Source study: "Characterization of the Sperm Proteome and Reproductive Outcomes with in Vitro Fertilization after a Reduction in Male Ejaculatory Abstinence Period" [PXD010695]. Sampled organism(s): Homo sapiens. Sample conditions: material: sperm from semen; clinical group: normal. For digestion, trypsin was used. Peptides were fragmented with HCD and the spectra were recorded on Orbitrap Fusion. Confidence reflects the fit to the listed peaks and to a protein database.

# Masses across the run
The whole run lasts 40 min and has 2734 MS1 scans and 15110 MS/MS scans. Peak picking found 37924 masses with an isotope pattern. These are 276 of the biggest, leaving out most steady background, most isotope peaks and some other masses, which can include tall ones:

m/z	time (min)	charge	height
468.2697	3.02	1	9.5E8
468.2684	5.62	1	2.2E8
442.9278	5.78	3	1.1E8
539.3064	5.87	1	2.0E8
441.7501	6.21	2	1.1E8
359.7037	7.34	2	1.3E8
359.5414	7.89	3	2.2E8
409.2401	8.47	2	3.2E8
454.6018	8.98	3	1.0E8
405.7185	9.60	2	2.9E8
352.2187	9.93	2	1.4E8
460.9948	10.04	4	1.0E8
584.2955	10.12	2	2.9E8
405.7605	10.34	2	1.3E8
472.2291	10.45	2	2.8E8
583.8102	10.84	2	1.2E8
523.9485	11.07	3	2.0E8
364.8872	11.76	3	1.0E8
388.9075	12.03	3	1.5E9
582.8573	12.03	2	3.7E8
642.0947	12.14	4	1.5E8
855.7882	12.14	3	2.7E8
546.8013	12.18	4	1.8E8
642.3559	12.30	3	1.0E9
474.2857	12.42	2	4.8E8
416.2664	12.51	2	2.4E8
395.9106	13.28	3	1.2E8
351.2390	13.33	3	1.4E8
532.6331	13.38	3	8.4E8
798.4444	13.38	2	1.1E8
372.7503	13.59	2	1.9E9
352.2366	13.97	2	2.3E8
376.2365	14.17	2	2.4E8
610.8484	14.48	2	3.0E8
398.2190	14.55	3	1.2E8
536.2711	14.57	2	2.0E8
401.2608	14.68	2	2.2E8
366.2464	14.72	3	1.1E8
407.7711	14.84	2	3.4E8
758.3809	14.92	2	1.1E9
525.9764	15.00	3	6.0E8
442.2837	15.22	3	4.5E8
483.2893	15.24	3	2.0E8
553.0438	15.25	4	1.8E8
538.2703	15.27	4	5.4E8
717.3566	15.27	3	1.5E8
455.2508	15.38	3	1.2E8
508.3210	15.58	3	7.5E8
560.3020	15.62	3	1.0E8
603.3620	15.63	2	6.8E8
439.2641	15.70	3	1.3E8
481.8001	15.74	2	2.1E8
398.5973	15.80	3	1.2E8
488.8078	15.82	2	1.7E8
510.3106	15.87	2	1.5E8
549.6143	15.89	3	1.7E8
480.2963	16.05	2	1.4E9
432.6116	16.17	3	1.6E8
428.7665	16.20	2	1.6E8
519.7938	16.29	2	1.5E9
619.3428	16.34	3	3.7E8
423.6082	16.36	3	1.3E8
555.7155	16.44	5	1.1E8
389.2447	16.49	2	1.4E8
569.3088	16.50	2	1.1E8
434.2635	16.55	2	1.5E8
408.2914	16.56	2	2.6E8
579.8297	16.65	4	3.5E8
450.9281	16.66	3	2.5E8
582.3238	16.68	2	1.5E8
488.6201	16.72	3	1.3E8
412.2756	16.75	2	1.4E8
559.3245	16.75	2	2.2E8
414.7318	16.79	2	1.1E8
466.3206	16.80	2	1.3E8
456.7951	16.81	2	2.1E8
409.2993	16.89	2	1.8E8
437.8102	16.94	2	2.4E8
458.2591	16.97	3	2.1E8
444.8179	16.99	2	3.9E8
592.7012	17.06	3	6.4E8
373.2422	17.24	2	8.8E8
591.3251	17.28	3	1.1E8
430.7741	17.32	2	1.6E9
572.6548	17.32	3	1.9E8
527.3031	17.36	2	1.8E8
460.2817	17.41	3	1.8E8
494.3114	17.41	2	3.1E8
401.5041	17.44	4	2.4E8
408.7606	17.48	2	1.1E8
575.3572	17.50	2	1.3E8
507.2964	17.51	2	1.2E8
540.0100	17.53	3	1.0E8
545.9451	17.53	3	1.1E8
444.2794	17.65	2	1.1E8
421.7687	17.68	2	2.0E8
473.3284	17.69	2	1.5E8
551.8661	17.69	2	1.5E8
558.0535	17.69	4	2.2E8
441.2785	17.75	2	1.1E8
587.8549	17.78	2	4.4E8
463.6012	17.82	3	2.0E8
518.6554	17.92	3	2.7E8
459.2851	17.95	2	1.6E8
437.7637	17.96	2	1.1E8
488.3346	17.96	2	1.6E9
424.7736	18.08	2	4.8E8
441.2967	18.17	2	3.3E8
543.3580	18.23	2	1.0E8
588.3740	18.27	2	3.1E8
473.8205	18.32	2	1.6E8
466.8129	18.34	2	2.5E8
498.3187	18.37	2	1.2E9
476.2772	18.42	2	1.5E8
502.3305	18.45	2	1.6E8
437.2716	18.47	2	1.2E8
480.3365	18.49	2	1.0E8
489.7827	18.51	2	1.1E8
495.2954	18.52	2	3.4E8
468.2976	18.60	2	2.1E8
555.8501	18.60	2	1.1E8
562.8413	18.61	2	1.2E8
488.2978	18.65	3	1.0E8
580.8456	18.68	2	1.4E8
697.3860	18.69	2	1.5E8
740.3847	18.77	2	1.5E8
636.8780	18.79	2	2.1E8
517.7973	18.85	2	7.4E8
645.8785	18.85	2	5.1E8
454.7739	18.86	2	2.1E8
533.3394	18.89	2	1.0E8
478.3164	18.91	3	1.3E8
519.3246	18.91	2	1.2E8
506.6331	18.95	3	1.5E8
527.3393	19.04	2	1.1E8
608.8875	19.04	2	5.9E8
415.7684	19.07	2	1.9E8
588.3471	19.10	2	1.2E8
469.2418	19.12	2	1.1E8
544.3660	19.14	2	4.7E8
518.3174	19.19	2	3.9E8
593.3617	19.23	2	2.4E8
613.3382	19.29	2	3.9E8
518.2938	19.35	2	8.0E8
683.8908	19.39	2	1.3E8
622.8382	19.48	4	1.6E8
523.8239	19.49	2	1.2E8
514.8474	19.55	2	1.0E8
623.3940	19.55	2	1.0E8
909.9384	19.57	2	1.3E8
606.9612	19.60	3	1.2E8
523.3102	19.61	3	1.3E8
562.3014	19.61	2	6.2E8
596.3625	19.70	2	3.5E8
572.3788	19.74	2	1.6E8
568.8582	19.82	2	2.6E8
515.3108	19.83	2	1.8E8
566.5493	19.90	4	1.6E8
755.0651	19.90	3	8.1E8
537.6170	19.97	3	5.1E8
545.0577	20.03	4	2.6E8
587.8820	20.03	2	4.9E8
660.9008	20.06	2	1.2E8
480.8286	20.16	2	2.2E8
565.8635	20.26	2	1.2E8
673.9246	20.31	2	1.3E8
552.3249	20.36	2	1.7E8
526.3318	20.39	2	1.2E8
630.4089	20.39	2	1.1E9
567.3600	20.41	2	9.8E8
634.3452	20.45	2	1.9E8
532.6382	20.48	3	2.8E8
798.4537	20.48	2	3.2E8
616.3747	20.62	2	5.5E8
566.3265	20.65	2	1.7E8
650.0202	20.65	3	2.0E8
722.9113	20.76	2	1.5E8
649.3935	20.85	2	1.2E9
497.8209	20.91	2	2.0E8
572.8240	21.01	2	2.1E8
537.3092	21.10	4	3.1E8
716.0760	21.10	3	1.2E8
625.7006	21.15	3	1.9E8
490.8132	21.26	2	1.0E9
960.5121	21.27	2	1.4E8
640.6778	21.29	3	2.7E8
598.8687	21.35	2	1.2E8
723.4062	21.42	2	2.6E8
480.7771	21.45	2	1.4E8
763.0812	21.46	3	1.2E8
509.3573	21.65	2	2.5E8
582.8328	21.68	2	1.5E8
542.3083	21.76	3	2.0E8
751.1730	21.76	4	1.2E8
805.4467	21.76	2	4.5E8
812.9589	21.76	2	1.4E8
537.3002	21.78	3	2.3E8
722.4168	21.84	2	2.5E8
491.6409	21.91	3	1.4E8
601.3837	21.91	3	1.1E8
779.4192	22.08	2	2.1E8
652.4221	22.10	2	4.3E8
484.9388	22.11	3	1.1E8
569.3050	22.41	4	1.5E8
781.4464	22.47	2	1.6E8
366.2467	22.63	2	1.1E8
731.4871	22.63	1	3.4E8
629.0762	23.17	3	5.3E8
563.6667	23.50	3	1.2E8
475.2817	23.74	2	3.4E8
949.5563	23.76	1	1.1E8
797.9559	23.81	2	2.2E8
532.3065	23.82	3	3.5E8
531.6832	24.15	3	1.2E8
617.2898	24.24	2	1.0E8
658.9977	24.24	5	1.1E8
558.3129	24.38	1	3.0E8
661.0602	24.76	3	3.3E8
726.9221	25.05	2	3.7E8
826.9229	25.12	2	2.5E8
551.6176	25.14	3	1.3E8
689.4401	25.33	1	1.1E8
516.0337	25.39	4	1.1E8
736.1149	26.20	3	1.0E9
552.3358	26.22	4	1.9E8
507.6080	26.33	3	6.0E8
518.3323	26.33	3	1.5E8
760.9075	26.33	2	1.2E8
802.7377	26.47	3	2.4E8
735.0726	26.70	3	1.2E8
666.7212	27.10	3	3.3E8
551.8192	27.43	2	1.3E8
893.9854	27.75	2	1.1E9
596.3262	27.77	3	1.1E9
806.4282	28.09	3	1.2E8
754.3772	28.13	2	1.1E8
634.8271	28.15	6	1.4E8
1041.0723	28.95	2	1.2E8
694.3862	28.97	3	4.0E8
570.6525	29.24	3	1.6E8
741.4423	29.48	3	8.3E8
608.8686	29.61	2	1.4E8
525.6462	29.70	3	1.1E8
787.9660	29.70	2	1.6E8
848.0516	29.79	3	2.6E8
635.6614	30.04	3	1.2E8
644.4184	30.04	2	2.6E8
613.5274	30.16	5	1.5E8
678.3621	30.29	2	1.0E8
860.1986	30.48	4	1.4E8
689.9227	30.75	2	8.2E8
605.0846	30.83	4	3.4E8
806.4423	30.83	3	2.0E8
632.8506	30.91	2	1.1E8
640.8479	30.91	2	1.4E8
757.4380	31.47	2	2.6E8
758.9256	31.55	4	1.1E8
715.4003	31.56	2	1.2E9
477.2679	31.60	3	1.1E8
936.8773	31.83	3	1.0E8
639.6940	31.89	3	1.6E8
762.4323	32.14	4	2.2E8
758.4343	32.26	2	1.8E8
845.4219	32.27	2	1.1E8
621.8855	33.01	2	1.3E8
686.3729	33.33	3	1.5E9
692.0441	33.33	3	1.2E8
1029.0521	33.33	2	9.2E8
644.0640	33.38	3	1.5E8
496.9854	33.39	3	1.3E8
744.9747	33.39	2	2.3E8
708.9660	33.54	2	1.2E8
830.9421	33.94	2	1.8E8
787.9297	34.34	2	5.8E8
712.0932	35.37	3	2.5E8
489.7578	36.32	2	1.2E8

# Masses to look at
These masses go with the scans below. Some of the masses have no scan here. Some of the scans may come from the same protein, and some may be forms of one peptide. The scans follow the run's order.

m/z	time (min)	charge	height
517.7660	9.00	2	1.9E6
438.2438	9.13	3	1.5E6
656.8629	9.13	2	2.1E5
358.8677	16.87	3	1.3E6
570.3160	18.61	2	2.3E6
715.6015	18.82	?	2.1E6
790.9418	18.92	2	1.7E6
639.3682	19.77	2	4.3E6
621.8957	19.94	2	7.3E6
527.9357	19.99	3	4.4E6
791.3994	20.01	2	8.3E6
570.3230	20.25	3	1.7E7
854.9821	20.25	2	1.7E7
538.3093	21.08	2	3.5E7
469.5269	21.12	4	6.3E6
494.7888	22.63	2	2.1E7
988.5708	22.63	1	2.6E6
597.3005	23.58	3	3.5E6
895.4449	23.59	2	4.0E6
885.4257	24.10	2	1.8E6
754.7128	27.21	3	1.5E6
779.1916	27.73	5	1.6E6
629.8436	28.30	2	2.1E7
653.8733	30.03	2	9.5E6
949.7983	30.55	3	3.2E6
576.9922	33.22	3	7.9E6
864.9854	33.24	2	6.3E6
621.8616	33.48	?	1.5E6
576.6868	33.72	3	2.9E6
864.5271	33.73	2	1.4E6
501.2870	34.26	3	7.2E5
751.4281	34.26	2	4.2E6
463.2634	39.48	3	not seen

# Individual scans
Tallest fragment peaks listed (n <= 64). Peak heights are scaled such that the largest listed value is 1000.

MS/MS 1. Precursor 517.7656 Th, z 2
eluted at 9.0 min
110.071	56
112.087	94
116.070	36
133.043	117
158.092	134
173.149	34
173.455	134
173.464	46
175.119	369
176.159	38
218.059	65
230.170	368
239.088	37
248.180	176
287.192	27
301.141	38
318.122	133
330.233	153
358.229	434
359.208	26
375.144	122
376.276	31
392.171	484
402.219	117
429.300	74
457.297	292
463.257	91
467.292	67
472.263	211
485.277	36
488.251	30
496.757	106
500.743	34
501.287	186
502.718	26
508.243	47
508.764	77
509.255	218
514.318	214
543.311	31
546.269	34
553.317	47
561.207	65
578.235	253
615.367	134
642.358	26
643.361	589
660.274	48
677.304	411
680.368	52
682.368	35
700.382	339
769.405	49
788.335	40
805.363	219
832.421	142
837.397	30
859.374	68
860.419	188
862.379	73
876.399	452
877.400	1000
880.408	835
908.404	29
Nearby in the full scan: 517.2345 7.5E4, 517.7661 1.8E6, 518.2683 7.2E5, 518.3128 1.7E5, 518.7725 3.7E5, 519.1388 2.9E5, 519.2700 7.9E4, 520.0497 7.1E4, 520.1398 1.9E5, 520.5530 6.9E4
Annotation:
* 175.119 = y1+
* 392.171 = y3+
* 578.235 = y5+
* 677.304 = y6+
* 358.229 = b1+
* 457.297 = b2+
* 514.318 = b3+
* 643.361 = b4+
* 700.382 = b5+
* 860.419 = b6+
* 158.092 = y1-NH3+
* 318.122 = y2-NH3+
* 375.144 = y3-NH3+
* 561.207 = y5-NH3+
* 660.274 = y6-NH3+
* 682.368 = b5-H2O+
* 330.233 = a1+
* 429.300 = a2+
* 615.367 = a4+
* 832.421 = a6+
* 508.764 = precursor-H2O++
* 509.255 = precursor-NH3++
* 218.059 = int. GC(cam)
* 112.087 = imm(R-NH3)
* 133.043 = imm(C(cam))
* 230.170 = intact tag
Putative peptide: (tmt)-QVGEGC(cam)R (confidence 99%)

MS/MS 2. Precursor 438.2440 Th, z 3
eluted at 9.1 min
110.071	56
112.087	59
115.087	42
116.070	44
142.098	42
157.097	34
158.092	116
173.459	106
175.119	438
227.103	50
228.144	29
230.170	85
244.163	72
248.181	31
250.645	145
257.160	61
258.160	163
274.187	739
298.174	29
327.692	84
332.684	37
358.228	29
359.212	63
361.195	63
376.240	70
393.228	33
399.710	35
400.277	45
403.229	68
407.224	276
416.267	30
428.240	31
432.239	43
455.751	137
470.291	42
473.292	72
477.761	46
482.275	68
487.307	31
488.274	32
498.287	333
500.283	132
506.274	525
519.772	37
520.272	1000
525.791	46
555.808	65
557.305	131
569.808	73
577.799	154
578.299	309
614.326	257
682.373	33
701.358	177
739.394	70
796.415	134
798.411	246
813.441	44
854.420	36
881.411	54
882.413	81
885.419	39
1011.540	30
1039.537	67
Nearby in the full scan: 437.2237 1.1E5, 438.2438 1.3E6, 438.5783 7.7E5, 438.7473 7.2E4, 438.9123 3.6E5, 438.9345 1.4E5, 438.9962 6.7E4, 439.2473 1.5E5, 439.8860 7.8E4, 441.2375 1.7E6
Annotation:
* 175.119 = y1+
* 274.187 = y2+
* 403.229 = y3+
* 500.283 = y4+
* 250.645 = y4++
* 557.305 = y5+
* 614.326 = y6+
* 701.358 = y7+
* 798.411 = y8+
* 399.710 = y8++
* 477.761 = y9++
* 359.212 = b1+
* 258.160 = b2++
* 813.441 = b6+
* 407.224 = b6++
* 455.751 = b7++
* 1039.537 = b8+
* 520.272 = b8++
* 569.808 = b9++
* 158.092 = y1-NH3+
* 257.160 = y2-NH3+
* 482.275 = y4-H2O+
* 498.287 = b2-NH3+
* 298.174 = b3-NH3++
* 682.373 = b4-NH3+
* 739.394 = b5-NH3+
* 796.415 = b6-NH3+
* 1011.540 = a8+
* 432.239 = precursor-H2O+++
* 227.103 = int. PE
* 112.087 = imm(R-NH3)
* 230.170 = intact tag
Putative peptide: (tmt)-ERPSGGPEVR (confidence 99%)

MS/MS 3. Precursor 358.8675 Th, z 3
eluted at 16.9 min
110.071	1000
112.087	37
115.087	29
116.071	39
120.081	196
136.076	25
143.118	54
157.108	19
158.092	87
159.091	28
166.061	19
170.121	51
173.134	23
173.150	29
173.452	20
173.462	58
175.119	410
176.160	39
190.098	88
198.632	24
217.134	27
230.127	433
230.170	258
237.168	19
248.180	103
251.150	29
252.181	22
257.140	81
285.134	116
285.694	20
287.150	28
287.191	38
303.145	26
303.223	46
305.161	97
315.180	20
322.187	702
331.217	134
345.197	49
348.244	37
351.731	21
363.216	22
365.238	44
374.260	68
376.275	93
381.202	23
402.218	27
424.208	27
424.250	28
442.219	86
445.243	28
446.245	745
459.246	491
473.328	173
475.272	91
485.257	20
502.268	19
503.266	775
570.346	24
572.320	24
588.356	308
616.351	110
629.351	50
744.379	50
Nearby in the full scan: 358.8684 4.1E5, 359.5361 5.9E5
Annotation:
* 175.119 = y1+
* 322.187 = y2+
* 459.246 = y3+
* 230.127 = y3++
* 629.351 = y5+
* 315.180 = y5++
* 744.379 = y6+
* 331.217 = b1+
* 446.245 = b2+
* 503.266 = b3+
* 616.351 = b4+
* 157.108 = y1-H2O+
* 158.092 = y1-NH3+
* 305.161 = y2-NH3+
* 442.219 = y3-NH3+
* 485.257 = b3-H2O+
* 303.223 = a1+
* 475.272 = a3+
* 588.356 = a4+
* 251.150 = int. LH
* 257.140 = int. HF-CO
* 285.134 = int. HF
* 110.071 = imm(H)
* 112.087 = imm(R-NH3)
* 120.081 = imm(F)
* 230.170 = intact tag
Putative peptide: (tmt)-TDGLHFR (confidence 99%)

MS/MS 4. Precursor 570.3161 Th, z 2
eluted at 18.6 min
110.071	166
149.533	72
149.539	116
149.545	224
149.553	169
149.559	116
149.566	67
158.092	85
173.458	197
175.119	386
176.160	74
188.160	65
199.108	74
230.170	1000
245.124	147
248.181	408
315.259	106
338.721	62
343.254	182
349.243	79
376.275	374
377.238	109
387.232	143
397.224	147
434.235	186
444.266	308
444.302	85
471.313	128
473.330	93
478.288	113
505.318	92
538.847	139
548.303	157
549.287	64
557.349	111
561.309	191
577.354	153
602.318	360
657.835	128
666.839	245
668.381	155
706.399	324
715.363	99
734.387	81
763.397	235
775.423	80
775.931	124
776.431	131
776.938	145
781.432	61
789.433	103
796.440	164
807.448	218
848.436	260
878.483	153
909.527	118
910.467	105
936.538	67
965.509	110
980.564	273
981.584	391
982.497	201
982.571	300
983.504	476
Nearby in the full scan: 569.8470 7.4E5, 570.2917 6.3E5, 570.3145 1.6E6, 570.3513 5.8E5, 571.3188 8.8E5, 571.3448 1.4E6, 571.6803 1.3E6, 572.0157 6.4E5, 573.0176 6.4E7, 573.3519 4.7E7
Annotation:
* 175.119 = y1+
* 434.235 = y4+
* 763.397 = y7+
* 377.238 = b1+
* 478.288 = b2+
* 577.354 = b3+
* 706.399 = b4+
* 807.448 = b5+
* 878.483 = b6+
* 965.509 = b7+
* 158.092 = y1-NH3+
* 245.124 = y2-NH3+
* 789.433 = b5-H2O+
* 349.243 = a1+
* 561.309 = precursor-H2O++
* 230.170 = intact tag
Putative peptide: (tmt)-FTVETASR (confidence 99%)

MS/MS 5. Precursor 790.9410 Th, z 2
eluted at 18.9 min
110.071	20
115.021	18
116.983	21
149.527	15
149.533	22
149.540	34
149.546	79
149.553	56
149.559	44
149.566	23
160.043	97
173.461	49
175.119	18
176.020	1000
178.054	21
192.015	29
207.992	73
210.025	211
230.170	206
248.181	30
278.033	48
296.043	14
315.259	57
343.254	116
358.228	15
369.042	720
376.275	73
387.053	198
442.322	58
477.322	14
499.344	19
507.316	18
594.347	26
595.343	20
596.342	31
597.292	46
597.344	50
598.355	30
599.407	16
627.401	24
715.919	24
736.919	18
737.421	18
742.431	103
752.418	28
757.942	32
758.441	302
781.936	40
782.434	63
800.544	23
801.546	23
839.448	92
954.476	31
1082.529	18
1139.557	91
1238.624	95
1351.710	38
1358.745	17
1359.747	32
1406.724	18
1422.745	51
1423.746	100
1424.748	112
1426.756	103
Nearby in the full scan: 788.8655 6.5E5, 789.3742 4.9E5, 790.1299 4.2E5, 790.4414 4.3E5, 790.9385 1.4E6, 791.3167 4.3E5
Annotation:
* 376.275 = y1+
* 507.316 = y2+
* 594.347 = y3+
* 752.418 = y5+
* 839.448 = y6+
* 954.476 = y7+
* 1082.529 = y8+
* 1139.557 = y9+
* 1238.624 = y10+
* 343.254 = b1+
* 442.322 = b2+
* 499.344 = b3+
* 627.401 = b4+
* 742.431 = b5+
* 315.259 = a1+
* 599.407 = a4+
* 781.936 = precursor-H2O++
* 230.170 = intact tag
* 782.434 = precursor-H2O++ 13C
Putative peptide: (tmt)-IVGQN(deam)SGTSMK(tmt) (confidence 99%)

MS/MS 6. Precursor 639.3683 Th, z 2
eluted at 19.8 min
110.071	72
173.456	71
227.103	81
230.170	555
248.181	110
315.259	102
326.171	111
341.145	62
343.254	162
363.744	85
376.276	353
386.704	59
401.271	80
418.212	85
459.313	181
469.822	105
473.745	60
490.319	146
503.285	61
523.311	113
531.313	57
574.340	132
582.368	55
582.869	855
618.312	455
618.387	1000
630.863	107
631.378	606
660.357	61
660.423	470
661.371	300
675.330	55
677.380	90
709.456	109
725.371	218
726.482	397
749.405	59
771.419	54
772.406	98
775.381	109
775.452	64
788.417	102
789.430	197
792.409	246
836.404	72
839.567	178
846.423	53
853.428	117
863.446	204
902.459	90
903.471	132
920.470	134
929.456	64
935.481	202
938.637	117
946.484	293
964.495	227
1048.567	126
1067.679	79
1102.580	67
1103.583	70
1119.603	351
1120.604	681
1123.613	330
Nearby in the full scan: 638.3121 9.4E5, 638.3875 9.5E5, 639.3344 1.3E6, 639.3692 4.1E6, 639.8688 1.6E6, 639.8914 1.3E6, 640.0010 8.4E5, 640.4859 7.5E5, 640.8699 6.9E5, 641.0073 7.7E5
Annotation:
* 376.276 = y1+
* 490.319 = y2+
* 660.423 = y4+
* 775.452 = y5+
* 935.481 = y6+
* 343.254 = b1+
* 503.285 = b2+
* 618.312 = b3+
* 675.330 = b4+
* 788.417 = b5+
* 902.459 = b6+
* 315.259 = a1+
* 230.170 = intact tag
Putative peptide: (tmt)-LC(cam)DGINK(tmt) (confidence 99%)

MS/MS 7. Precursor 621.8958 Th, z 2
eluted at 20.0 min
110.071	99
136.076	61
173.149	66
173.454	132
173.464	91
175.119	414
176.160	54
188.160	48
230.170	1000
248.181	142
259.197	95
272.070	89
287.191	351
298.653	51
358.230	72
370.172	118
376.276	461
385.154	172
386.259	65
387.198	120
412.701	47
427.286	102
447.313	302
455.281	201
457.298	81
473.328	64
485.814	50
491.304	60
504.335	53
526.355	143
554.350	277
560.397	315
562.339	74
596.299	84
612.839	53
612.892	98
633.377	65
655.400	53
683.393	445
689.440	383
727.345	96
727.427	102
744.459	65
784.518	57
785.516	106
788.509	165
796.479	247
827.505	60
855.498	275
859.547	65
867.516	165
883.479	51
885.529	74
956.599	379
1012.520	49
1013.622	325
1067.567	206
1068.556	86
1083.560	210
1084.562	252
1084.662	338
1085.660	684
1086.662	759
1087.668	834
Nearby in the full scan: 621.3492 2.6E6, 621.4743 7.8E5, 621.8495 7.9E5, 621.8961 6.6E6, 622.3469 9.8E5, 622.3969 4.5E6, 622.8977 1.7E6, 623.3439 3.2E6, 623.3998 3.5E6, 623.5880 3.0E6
Annotation:
* 376.276 = y1+
* 447.313 = y2+
* 560.397 = y3+
* 689.440 = y4+
* 788.509 = y5+
* 859.547 = y6+
* 956.599 = y7+
* 287.191 = b1+
* 455.281 = b3+
* 554.350 = b4+
* 683.393 = b5+
* 796.479 = b6+
* 867.516 = b7+
* 259.197 = a1+
* 427.286 = a3+
* 526.355 = a4+
* 655.400 = a5+
* 612.892 = precursor-H2O++
* 230.170 = intact tag
Putative peptide: (tmt)-GPAVEIAK(tmt) (confidence 99%)

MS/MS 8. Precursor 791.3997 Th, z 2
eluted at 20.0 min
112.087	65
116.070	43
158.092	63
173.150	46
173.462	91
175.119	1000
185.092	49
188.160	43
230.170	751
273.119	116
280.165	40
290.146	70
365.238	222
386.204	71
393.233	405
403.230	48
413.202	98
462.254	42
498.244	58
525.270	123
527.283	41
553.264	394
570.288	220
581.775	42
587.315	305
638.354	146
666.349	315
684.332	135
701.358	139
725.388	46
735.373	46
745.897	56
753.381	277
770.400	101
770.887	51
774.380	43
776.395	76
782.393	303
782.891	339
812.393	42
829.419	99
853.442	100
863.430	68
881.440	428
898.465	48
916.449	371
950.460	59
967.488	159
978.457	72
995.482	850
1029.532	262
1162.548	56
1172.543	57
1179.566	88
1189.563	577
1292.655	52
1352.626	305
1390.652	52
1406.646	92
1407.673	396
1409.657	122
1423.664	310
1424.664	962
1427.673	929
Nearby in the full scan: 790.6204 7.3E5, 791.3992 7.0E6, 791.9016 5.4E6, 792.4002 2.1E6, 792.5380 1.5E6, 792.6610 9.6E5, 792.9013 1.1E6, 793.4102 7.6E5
Annotation:
* 175.119 = y1+
* 290.146 = y2+
* 403.230 = y3+
* 587.315 = y5+
* 701.358 = y6+
* 829.419 = y7+
* 916.449 = y8+
* 1029.532 = y9+
* 1189.563 = y10+
* 393.233 = b1+
* 553.264 = b2+
* 666.349 = b3+
* 753.381 = b4+
* 881.440 = b5+
* 995.482 = b6+
* 1179.566 = b8+
* 1292.655 = b9+
* 1407.673 = b10+
* 158.092 = y1-NH3+
* 273.119 = y2-NH3+
* 386.204 = y3-NH3+
* 570.288 = y5-NH3+
* 684.332 = y6-NH3+
* 812.393 = y7-NH3+
* 1172.543 = y10-NH3+
* 735.373 = b4-H2O+
* 863.430 = b5-H2O+
* 978.457 = b6-NH3+
* 1162.548 = b8-NH3+
* 1390.652 = b10-NH3+
* 365.238 = a1+
* 525.270 = a2+
* 638.354 = a3+
* 725.388 = a4+
* 853.442 = a5+
* 967.488 = a6+
* 782.393 = precursor-H2O++
* 782.891 = precursor-NH3++
* 185.092 = int. PS
* 413.202 = int. PSLD
* 112.087 = imm(R-NH3)
* 230.170 = intact tag
Putative peptide: (tmt)-YC(cam)LSQNPSLDR (confidence 99%)

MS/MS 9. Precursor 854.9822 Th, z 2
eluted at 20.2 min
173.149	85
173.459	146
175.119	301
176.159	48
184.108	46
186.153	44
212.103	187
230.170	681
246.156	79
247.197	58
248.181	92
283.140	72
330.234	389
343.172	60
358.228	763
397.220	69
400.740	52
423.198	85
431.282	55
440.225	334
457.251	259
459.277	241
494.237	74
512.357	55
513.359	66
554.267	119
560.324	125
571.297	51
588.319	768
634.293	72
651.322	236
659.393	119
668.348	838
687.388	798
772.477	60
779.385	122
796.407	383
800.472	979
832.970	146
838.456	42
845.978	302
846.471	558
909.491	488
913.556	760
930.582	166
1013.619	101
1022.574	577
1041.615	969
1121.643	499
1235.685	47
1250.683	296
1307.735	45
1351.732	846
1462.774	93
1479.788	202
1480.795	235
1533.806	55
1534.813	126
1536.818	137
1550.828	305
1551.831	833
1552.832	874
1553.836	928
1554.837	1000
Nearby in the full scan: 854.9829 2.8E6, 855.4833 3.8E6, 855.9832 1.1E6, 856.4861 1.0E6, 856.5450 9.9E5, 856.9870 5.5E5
Annotation:
* 175.119 = y1+
* 246.156 = y2+
* 457.251 = y4+
* 571.297 = y5+
* 668.348 = y6+
* 796.407 = y7+
* 909.491 = y8+
* 1022.574 = y9+
* 1121.643 = y10+
* 1250.683 = y11+
* 1351.732 = y12+
* 358.228 = b1+
* 459.277 = b2+
* 588.319 = b3+
* 687.388 = b4+
* 800.472 = b5+
* 913.556 = b6+
* 1041.615 = b7+
* 343.172 = y3-NH3+
* 440.225 = y4-NH3+
* 554.267 = y5-NH3+
* 651.322 = y6-NH3+
* 779.385 = y7-NH3+
* 1235.685 = b9-NH3+
* 330.234 = a1+
* 431.282 = a2+
* 560.324 = a3+
* 659.393 = a4+
* 772.477 = a5+
* 1013.619 = a7+
* 845.978 = precursor-H2O++
* 846.471 = precursor-NH3++
* 184.108 = int. PN-CO
* 212.103 = int. PN
* 283.140 = int. PNA
* 423.198 = int. PNPN
* 494.237 = int. PNPNA
* 230.170 = intact tag
Putative peptide: (tmt)-QTEVLLQPNPNAR (confidence 99%)

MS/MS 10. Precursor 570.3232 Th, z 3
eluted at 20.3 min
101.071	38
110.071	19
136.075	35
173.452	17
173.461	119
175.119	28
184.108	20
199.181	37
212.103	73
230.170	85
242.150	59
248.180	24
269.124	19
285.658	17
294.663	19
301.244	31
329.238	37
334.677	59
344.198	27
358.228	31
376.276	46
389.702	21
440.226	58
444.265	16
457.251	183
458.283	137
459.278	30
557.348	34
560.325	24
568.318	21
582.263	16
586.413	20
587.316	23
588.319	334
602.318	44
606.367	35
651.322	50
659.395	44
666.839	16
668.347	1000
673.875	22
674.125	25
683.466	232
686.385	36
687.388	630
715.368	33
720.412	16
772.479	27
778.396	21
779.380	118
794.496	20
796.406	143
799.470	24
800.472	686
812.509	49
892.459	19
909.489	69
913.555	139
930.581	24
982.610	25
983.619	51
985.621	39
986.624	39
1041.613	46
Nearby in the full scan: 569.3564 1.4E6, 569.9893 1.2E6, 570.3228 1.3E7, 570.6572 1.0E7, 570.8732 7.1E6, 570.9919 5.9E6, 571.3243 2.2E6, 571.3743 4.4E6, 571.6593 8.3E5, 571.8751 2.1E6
The same neutral mass as scan 9, at another charge and at about the same time. Recurring here: that scan's b5+, b6+, b7+, y1+, y4+, y6+, y7+ and y8+.
Annotation:
* 175.119 = y1+
* 457.251 = y4+
* 668.347 = y6+
* 334.677 = y6++
* 796.406 = y7+
* 909.489 = y8+
* 358.228 = b1+
* 459.278 = b2+
* 588.319 = b3+
* 687.388 = b4+
* 800.472 = b5+
* 913.555 = b6+
* 1041.613 = b7+
* 440.226 = y4-NH3+
* 651.322 = y6-NH3+
* 779.380 = y7-NH3+
* 892.459 = y8-NH3+
* 560.325 = a3+
* 659.395 = a4+
* 772.479 = a5+
* 184.108 = int. PN-CO
* 212.103 = int. PN
* 242.150 = int. LQ
* 101.071 = imm(Q)
* 230.170 = intact tag
Putative peptide: (tmt)-QTEVLLQPNPNAR (confidence 99%)

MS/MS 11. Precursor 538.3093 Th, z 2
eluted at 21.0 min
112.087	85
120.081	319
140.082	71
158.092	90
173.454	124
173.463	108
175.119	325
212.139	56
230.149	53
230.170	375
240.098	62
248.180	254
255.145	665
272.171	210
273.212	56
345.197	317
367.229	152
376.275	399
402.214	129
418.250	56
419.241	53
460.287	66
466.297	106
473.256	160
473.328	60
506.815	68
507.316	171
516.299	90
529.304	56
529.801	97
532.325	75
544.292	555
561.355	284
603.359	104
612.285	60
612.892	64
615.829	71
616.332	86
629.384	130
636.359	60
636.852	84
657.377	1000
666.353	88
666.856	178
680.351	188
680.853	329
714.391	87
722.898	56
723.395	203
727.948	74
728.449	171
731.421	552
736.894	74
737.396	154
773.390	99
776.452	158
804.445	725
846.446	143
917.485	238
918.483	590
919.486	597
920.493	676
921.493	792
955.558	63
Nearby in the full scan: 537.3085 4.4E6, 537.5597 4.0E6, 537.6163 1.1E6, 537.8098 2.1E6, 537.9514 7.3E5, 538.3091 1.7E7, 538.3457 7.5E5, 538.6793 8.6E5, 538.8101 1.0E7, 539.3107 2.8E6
Annotation:
* 175.119 = y1+
* 272.171 = y2+
* 419.241 = y3+
* 532.325 = y4+
* 603.359 = y5+
* 731.421 = y6+
* 345.197 = b1+
* 473.256 = b2+
* 544.292 = b3+
* 657.377 = b4+
* 804.445 = b5+
* 158.092 = y1-NH3+
* 255.145 = y2-NH3+
* 402.214 = y3-NH3+
* 714.391 = y6-NH3+
* 516.299 = a3+
* 629.384 = a4+
* 776.452 = a5+
* 529.304 = precursor-H2O++
* 112.087 = imm(R-NH3)
* 120.081 = imm(F)
* 230.170 = intact tag
Putative peptide: (tmt)-DQALFPR (confidence 99%)

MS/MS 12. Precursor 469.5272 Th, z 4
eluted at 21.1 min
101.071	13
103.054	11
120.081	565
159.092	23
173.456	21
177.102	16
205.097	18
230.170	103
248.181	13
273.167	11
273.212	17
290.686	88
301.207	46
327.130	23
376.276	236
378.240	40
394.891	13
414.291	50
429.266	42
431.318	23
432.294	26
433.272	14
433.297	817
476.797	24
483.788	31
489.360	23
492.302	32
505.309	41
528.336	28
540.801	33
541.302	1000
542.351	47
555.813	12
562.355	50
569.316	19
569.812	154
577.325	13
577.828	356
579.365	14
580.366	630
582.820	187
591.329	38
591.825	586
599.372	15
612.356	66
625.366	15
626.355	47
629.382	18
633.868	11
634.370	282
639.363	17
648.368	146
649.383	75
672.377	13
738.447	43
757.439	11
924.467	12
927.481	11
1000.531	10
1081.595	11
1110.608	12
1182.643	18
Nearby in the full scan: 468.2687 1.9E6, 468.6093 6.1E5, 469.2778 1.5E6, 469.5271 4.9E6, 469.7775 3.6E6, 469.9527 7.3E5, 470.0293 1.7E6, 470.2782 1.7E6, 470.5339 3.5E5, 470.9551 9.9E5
Annotation:
* 376.276 = y1+
* 433.297 = y2+
* 580.366 = y3+
* 290.686 = y3++
* 301.207 = b1+
* 429.266 = b2+
* 528.336 = b3+
* 599.372 = b4+
* 378.240 = b5++
* 483.788 = b8++
* 1081.595 = b9+
* 541.302 = b9++
* 1182.643 = b10+
* 591.825 = b10++
* 648.368 = b11++
* 562.355 = y3-H2O+
* 738.447 = b5-NH3+
* 582.820 = b10-H2O++
* 639.363 = b11-H2O++
* 273.212 = a1+
* 177.102 = int. FG-CO
* 205.097 = int. FG
* 327.130 = int. PGGD
* 101.071 = imm(Q)
* 120.081 = imm(F)
* 230.170 = intact tag
Putative peptide: (tmt)-AQVARPGGDTIFGK(tmt) (confidence 99%)

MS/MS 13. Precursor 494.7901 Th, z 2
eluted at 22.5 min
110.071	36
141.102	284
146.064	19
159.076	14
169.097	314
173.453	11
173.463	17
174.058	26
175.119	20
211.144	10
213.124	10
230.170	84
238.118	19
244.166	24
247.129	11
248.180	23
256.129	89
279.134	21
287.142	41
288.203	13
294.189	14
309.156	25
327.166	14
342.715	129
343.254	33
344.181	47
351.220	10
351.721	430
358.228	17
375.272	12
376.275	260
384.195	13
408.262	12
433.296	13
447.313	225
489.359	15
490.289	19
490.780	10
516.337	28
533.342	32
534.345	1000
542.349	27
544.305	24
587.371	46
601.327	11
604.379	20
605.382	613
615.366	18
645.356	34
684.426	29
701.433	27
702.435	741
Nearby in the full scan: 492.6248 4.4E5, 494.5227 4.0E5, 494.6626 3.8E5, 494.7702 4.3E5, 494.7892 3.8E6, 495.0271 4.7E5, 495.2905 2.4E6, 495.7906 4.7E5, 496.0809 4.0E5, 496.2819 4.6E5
Annotation:
* 376.275 = y1+
* 447.313 = y2+
* 534.345 = y3+
* 605.382 = y4+
* 702.435 = y5+
* 351.721 = y5++
* 408.262 = y6++
* 174.058 = b1+
* 287.142 = b2+
* 384.195 = b3+
* 516.337 = y3-H2O+
* 587.371 = y4-H2O+
* 294.189 = y4-H2O++
* 684.426 = y5-H2O+
* 342.715 = y5-H2O++
* 146.064 = a1+
* 141.102 = int. PA-CO
* 159.076 = int. AS
* 169.097 = int. PA
* 211.144 = int. IP
* 238.118 = int. PAS-H2O
* 256.129 = int. PAS
* 327.166 = int. PASA
* 230.170 = intact tag
Putative peptide: (ac)-MIPASAK(tmt) (confidence 99%)

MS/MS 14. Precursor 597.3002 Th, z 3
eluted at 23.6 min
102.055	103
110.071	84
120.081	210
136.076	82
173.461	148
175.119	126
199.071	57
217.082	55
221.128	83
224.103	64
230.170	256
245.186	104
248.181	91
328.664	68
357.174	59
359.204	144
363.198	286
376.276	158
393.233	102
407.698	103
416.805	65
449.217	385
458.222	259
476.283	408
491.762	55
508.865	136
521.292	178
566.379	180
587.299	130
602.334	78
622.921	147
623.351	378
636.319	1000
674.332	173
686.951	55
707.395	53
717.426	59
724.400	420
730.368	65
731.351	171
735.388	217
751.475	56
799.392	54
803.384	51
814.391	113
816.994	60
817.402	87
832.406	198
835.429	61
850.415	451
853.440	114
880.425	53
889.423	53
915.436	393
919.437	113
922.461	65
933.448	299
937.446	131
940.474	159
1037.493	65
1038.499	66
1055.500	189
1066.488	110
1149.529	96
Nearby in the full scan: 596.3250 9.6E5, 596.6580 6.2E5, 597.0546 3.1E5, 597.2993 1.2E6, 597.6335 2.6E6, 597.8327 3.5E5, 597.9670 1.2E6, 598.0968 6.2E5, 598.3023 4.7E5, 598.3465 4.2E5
Annotation:
* 175.119 = y1+
* 363.198 = y3+
* 476.283 = y4+
* 623.351 = y5+
* 724.400 = y6+
* 853.440 = y7+
* 940.474 = y8+
* 1055.500 = y9+
* 393.233 = b1+
* 521.292 = b2+
* 636.319 = b3+
* 735.388 = b4+
* 850.415 = b5+
* 937.446 = b6+
* 1066.488 = b7+
* 835.429 = y7-H2O+
* 922.461 = y8-H2O+
* 1037.493 = y9-H2O+
* 832.406 = b5-H2O+
* 919.437 = b6-H2O+
* 1149.529 = b8-H2O+
* 707.395 = a4+
* 1038.499 = a7+
* 199.071 = int. SE-H2O
* 217.082 = int. SE
* 102.055 = imm(E)
* 120.081 = imm(F)
* 136.076 = imm(Y)
* 230.170 = intact tag
Putative peptide: (tmt)-YQDVDSETFISTR (confidence 99%)

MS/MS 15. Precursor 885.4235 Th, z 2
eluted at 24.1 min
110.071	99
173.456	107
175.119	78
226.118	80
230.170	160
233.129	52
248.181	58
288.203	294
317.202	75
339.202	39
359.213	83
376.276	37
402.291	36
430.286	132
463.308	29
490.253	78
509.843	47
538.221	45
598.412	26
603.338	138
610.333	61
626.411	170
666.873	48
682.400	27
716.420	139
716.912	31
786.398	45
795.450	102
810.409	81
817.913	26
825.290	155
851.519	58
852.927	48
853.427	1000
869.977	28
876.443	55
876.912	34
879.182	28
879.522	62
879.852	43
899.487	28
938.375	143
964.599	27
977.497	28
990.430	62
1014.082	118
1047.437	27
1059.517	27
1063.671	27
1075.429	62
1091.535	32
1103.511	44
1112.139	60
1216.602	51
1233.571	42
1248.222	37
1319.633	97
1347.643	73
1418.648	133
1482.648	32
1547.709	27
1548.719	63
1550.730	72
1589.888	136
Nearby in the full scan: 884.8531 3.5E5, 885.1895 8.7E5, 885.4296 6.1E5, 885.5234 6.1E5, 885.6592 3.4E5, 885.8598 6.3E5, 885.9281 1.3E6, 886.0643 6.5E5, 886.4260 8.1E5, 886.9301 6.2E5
Annotation:
* 175.119 = y1+
* 288.203 = y2+
* 359.213 = b1+
* 490.253 = b2+
* 603.338 = b3+
* 716.420 = b4+
* 876.443 = b5+
* 977.497 = b6+
* 1091.535 = b7+
* 1482.648 = b10+
* 990.430 = y8-CH4SO+
* 1103.511 = y9-CH4SO+
* 1216.602 = y10-CH4SO+
* 1347.643 = y11-CH4SO+
* 1418.648 = b10-CH4SO+
* 853.427 = precursor-CH4SO++
* 876.912 = precursor-NH3++
* 230.170 = intact tag
Putative peptide: (tmt)-EMLIC(cam)TNM(ox)EDLR (confidence 99%)

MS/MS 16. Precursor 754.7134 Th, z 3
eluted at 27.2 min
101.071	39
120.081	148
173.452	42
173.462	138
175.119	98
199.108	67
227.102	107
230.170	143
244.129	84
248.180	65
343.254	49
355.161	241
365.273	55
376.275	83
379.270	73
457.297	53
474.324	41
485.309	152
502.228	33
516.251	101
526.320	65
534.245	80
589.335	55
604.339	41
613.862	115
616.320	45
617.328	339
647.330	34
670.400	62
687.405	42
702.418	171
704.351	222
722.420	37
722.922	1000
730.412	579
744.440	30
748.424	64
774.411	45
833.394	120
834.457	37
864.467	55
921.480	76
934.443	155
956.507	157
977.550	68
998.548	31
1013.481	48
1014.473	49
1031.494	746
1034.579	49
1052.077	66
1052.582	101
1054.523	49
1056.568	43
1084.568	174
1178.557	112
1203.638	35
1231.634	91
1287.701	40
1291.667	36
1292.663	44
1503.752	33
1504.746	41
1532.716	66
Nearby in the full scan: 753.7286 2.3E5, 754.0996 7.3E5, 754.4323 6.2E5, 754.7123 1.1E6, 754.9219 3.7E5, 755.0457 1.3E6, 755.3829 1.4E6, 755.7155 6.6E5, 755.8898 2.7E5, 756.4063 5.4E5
Annotation:
* 175.119 = y1+
* 534.245 = y4+
* 647.330 = y5+
* 704.351 = y6+
* 833.394 = y7+
* 934.443 = y8+
* 1031.494 = y9+
* 516.251 = y9++
* 1178.557 = y10+
* 1532.716 = y13+
* 343.254 = b1+
* 457.297 = b2+
* 617.328 = b3+
* 730.412 = b4+
* 956.507 = b6+
* 1084.568 = b7+
* 1231.634 = b8+
* 1013.481 = y9-H2O+
* 1014.473 = y9-NH3+
* 589.335 = a3+
* 702.418 = a4+
* 1056.568 = a7+
* 1203.638 = a8+
* 199.108 = int. PT
* 227.102 = int. PE
* 355.161 = int. PEQ
* 502.228 = int. PEQF
* 101.071 = imm(Q)
* 120.081 = imm(F)
* 230.170 = intact tag
Putative peptide: (tmt)-INC(cam)IPEQFPTEGIC(cam)AQR (confidence 99%)

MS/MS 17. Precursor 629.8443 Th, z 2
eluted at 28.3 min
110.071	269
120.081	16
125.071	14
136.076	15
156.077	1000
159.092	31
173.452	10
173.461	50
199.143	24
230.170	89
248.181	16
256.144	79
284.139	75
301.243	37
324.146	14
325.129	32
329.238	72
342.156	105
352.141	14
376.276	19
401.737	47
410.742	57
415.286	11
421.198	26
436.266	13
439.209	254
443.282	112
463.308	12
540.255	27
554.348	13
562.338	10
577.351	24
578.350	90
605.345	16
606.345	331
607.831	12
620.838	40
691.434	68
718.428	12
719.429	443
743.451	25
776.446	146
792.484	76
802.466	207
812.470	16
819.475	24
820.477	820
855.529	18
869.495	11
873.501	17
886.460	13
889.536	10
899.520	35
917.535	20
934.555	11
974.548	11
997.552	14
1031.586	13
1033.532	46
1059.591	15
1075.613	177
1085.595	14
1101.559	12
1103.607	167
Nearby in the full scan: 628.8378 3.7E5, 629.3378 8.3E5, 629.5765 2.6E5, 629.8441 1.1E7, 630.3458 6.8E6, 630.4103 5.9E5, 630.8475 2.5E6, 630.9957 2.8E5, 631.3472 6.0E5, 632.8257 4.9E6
Annotation:
* 156.077 = y1+
* 342.156 = y2+
* 439.209 = y3+
* 540.255 = y4+
* 329.238 = b1+
* 443.282 = b2+
* 606.345 = b3+
* 719.429 = b4+
* 820.477 = b5+
* 917.535 = b6+
* 1103.607 = b7+
* 324.146 = y2-H2O+
* 421.198 = y3-H2O+
* 802.466 = b5-H2O+
* 899.520 = b6-H2O+
* 1085.595 = b7-H2O+
* 301.243 = a1+
* 415.286 = a2+
* 578.350 = a3+
* 691.434 = a4+
* 792.484 = a5+
* 889.536 = a6+
* 1075.613 = a7+
* 620.838 = precursor-H2O++
* 256.144 = int. PW-CO
* 284.139 = int. PW
* 110.071 = imm(H)
* 136.076 = imm(Y)
* 159.092 = imm(W)
* 230.170 = intact tag
Putative peptide: (tmt)-VNYLTPWH (confidence 99%)

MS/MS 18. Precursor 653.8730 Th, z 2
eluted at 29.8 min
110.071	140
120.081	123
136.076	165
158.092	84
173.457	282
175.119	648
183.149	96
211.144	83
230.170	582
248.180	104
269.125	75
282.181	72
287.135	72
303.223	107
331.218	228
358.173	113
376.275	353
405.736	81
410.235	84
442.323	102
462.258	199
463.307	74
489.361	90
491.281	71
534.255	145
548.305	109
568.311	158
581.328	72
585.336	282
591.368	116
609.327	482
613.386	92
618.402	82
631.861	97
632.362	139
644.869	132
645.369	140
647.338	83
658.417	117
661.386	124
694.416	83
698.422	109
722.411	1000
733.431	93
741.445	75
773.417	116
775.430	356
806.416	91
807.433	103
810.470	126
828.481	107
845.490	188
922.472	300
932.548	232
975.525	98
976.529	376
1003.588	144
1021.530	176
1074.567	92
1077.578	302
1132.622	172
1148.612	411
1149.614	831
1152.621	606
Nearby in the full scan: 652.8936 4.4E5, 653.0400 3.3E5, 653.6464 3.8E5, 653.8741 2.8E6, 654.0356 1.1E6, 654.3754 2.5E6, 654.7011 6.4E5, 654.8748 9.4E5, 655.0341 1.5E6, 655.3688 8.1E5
Annotation:
* 175.119 = y1+
* 585.336 = y5+
* 698.422 = y6+
* 845.490 = y7+
* 976.529 = y8+
* 331.218 = b1+
* 462.258 = b2+
* 609.327 = b3+
* 722.411 = b4+
* 932.548 = b6+
* 1003.588 = b7+
* 1132.622 = b8+
* 158.092 = y1-NH3+
* 287.135 = y2-NH3+
* 358.173 = y3-NH3+
* 568.311 = y5-NH3+
* 303.223 = a1+
* 581.328 = a3+
* 694.416 = a4+
* 644.869 = precursor-H2O++
* 183.149 = int. LP-CO
* 211.144 = int. LP
* 282.181 = int. PLA
* 120.081 = imm(F)
* 230.170 = intact tag
* 645.369 = precursor-H2O++ 13C
Putative peptide: (tmt)-TMFLPLAER (confidence 99%)

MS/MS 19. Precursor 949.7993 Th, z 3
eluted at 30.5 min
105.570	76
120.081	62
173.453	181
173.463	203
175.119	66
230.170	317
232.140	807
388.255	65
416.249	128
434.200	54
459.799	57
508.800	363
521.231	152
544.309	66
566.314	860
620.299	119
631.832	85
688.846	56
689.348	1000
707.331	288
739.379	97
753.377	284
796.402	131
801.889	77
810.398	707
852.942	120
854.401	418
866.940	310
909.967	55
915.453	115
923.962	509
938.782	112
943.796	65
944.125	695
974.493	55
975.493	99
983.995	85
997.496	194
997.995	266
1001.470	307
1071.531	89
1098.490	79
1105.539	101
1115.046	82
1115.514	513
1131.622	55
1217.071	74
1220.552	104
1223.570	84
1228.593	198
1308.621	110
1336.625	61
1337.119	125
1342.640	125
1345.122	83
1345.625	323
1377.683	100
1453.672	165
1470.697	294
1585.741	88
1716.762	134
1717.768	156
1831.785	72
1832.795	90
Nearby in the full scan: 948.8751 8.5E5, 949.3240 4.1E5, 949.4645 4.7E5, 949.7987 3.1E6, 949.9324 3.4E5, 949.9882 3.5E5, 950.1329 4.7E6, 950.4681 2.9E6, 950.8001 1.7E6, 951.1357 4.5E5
Annotation:
* 175.119 = y1+
* 232.140 = y2+
* 434.200 = y4+
* 521.231 = y5+
* 620.299 = y6+
* 707.331 = y7+
* 854.401 = y8+
* 1001.470 = y9+
* 1115.514 = y10+
* 1228.593 = y11+
* 1342.640 = y12+
* 1470.697 = y13+
* 1716.762 = y15+
* 1831.785 = y16+
* 416.249 = b1+
* 544.309 = b2+
* 508.800 = b4++
* 1131.622 = b5+
* 566.314 = b5++
* 631.832 = b6++
* 1377.683 = b7+
* 689.348 = b7++
* 753.377 = b8++
* 810.398 = b9++
* 866.940 = b10++
* 923.962 = b11++
* 997.496 = b12++
* 1308.621 = b18++
* 1098.490 = y10-NH3+
* 1453.672 = y13-NH3+
* 801.889 = b9-NH3++
* 915.453 = b11-NH3++
* 1105.539 = b14-H2O++
* 388.255 = a1+
* 943.796 = precursor-H2O+++
* 944.125 = precursor-NH3+++
* 120.081 = imm(F)
* 230.170 = intact tag
* 997.995 = b12++ 13C
* 1717.768 = y15+ 13C
* 1832.795 = y16+ 13C
Putative peptide: (tmt)-WQK(tmt)DDMDQNLNFFSVSSDGR (confidence 99%)

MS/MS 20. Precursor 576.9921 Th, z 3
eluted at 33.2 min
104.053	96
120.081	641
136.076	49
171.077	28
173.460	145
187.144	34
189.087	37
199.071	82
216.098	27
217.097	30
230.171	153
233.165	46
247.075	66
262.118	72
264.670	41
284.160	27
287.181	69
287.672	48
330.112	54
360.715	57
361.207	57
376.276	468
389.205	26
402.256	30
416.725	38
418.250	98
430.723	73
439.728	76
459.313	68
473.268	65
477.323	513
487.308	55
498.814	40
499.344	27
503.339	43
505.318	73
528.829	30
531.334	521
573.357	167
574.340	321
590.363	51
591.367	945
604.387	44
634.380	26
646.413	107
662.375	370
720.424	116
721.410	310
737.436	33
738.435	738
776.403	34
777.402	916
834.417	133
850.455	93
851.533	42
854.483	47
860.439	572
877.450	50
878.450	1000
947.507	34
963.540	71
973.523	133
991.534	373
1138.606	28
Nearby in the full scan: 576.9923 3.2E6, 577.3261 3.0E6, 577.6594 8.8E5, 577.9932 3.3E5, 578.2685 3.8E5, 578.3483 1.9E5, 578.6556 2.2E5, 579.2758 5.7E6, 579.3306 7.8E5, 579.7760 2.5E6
Annotation:
* 376.276 = y1+
* 477.323 = y2+
* 591.367 = y3+
* 738.435 = y4+
* 418.250 = b2+
* 531.334 = b3+
* 662.375 = b4+
* 777.402 = b5+
* 878.450 = b6+
* 991.534 = b7+
* 1138.606 = b8+
* 459.313 = y2-H2O+
* 573.357 = y3-H2O+
* 574.340 = y3-NH3+
* 287.181 = y3-H2O++
* 287.672 = y3-NH3++
* 720.424 = y4-H2O+
* 721.410 = y4-NH3+
* 360.715 = y4-H2O++
* 361.207 = y4-NH3++
* 860.439 = b6-H2O+
* 973.523 = b7-H2O+
* 503.339 = a3+
* 634.380 = a4+
* 850.455 = a6+
* 963.540 = a7+
* 216.098 = int. NT
* 247.075 = int. MD
* 262.118 = int. FN
* 104.053 = imm(M)
* 120.081 = imm(F)
* 230.171 = intact tag
Putative peptide: (tmt)-STLMDTLFNTK(tmt) (confidence 99%)

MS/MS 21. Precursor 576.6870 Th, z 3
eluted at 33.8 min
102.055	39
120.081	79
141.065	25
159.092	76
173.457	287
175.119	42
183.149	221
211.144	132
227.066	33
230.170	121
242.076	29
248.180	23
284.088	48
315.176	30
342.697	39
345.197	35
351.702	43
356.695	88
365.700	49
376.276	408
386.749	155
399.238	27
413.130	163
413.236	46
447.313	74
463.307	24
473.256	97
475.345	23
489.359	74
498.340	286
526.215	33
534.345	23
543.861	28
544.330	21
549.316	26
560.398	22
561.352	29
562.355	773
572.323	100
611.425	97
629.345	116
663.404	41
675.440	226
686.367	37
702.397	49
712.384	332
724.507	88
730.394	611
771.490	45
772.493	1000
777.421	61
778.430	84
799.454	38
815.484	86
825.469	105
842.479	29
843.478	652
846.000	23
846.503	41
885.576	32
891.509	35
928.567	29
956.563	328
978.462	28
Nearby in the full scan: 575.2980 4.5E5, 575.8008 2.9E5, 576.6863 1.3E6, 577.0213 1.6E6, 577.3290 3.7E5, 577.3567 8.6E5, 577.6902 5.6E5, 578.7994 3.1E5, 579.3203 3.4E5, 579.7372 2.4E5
Annotation:
* 376.276 = y1+
* 562.355 = y2+
* 675.440 = y3+
* 772.493 = y4+
* 386.749 = y4++
* 885.576 = y5+
* 345.197 = b1+
* 473.256 = b2+
* 572.323 = b3+
* 629.345 = b4+
* 730.394 = b5+
* 843.478 = b6+
* 956.563 = b7+
* 712.384 = b5-H2O+
* 825.469 = b6-H2O+
* 544.330 = a3+
* 702.397 = a5+
* 815.484 = a6+
* 928.567 = a7+
* 183.149 = int. LP-CO
* 211.144 = int. LP
* 159.092 = imm(W)
* 230.170 = intact tag
Putative peptide: (tmt)-DQVGTLLPLWK(tmt) (confidence 99%)

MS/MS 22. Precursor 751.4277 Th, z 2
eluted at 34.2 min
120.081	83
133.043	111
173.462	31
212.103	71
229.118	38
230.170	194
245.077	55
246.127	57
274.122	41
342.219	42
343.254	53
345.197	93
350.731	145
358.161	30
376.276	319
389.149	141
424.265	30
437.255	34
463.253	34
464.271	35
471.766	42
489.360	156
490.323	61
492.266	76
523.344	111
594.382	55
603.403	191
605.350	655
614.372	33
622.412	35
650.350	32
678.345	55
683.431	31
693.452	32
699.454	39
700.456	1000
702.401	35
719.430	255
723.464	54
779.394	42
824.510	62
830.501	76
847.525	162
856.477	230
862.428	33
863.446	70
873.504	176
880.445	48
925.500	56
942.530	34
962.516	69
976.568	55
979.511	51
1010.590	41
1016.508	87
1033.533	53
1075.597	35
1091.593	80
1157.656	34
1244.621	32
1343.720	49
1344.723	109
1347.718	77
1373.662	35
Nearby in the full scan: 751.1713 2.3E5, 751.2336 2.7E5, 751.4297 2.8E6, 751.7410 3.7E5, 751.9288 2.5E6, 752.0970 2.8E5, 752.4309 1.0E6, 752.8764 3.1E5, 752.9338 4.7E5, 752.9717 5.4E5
Annotation:
* 376.276 = y1+
* 523.344 = y2+
* 622.412 = y3+
* 723.464 = y4+
* 824.510 = y5+
* 1010.590 = y6+
* 1157.656 = y7+
* 345.197 = b1+
* 492.266 = b2+
* 678.345 = b3+
* 779.394 = b4+
* 880.445 = b5+
* 979.511 = b6+
* 862.428 = b5-H2O+
* 464.271 = a2+
* 650.350 = a3+
* 120.081 = imm(F)
* 230.170 = intact tag
Putative peptide: (tmt)-DFWTTVFK(tmt) (confidence 99%)

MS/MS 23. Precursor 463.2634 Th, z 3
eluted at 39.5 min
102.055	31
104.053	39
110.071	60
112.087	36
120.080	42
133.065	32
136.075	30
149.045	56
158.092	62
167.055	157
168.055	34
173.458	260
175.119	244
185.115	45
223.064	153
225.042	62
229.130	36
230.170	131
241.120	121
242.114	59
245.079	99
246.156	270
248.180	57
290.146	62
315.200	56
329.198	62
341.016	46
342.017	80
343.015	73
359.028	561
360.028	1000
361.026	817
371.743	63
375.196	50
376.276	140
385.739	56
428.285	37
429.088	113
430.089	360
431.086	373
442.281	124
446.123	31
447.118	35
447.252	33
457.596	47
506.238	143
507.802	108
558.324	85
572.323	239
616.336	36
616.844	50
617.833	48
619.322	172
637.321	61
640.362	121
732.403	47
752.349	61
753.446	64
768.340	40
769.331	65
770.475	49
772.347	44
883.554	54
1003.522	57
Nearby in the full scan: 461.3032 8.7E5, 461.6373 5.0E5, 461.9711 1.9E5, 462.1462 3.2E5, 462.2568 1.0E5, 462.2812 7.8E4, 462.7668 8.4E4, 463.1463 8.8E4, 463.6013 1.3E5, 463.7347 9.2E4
Annotation: -
Putative peptide: no confident match

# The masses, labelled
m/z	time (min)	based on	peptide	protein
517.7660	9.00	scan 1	(tmt)-QVGEGC(cam)R	SEPTIN6
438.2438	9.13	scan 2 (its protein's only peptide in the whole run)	(tmt)-ERPSGGPEVR	FPGS (rests on one peptide)
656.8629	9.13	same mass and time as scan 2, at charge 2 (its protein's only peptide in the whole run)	(tmt)-ERPSGGPEVR	FPGS (rests on one peptide)
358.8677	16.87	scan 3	(tmt)-TDGLHFR	SI
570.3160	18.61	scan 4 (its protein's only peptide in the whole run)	(tmt)-FTVETASR	TOP2A (rests on one peptide)
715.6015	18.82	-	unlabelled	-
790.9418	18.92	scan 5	(tmt)-IVGQN(deam)SGTSMK(tmt)	THNSL1
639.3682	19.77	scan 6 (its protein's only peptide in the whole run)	(tmt)-LC(cam)DGINK(tmt)	TNFAIP8 (rests on one peptide)
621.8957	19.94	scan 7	(tmt)-GPAVEIAK(tmt)	DNAI1
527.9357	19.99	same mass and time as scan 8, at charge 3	(tmt)-YC(cam)LSQNPSLDR	SPMIP8
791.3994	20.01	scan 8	(tmt)-YC(cam)LSQNPSLDR	SPMIP8
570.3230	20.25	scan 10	(tmt)-QTEVLLQPNPNAR	SH3GLB1
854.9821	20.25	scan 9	(tmt)-QTEVLLQPNPNAR	SH3GLB1
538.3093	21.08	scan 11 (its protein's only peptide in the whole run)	(tmt)-DQALFPR	TEX55 (rests on one peptide)
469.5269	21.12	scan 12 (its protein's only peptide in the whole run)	(tmt)-AQVARPGGDTIFGK(tmt)	HINT1 (rests on one peptide)
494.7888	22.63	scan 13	(ac)-MIPASAK(tmt)	DNAI1
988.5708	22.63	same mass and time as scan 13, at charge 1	(ac)-MIPASAK(tmt)	DNAI1
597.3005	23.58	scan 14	(tmt)-YQDVDSETFISTR	THNSL1
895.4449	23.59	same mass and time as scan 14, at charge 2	(tmt)-YQDVDSETFISTR	THNSL1
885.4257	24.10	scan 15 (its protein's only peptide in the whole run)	(tmt)-EMLIC(cam)TNM(ox)EDLR	SEPTIN10 (rests on one peptide)
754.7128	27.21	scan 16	(tmt)-INC(cam)IPEQFPTEGIC(cam)AQR	SI
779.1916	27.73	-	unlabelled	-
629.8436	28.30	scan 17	(tmt)-VNYLTPWH	SPMIP8
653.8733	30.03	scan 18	(tmt)-TMFLPLAER	NAA25
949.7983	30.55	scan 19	(tmt)-WQK(tmt)DDMDQNLNFFSVSSDGR	DNAI1
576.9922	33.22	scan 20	(tmt)-STLMDTLFNTK(tmt)	SEPTIN6 (or a close relative)
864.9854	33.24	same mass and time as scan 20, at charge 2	(tmt)-STLMDTLFNTK(tmt)	SEPTIN6 (or a close relative)
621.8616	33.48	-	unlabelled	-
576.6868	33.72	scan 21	(tmt)-DQVGTLLPLWK(tmt)	DNAI1
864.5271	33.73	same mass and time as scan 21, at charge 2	(tmt)-DQVGTLLPLWK(tmt)	DNAI1
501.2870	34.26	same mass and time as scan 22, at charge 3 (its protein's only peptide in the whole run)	(tmt)-DFWTTVFK(tmt)	TRAPPC6B (rests on one peptide)
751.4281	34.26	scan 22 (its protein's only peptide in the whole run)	(tmt)-DFWTTVFK(tmt)	TRAPPC6B (rests on one peptide)
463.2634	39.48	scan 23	unlabelled	-

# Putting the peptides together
- Scans 1 and 20: 2 peptides of Septin-6 (SEPTIN6, Q14141). These scans cover residues 9-15 and 56-66 of its 434 residues. 1 of the peptides could also come from a close relative.
- Scans 3 and 16: 2 peptides of Sucrase-isomaltase, intestinal (SI, P14410). These scans cover residues 75-91 and 1428-1434 of its 1827 residues.
- Scans 5 and 14: 2 peptides of Threonine synthase-like 1 (THNSL1, Q8IYQ7). These scans cover residues 173-183 and 223-235 of its 743 residues.
- Scans 7, 13, 19 and 21: 4 peptides of Dynein axonemal intermediate chain 1 (DNAI1, Q9UI46). These scans cover residues 1-7, 314-324, 440-459 and 677-684 of its 699 residues.
- Scans 8 and 17: 2 peptides of Sperm microtubule inner protein 8 (SPMIP8, Q6URK8). These scans cover residues 175-185 and 209-216 of its 216 residues.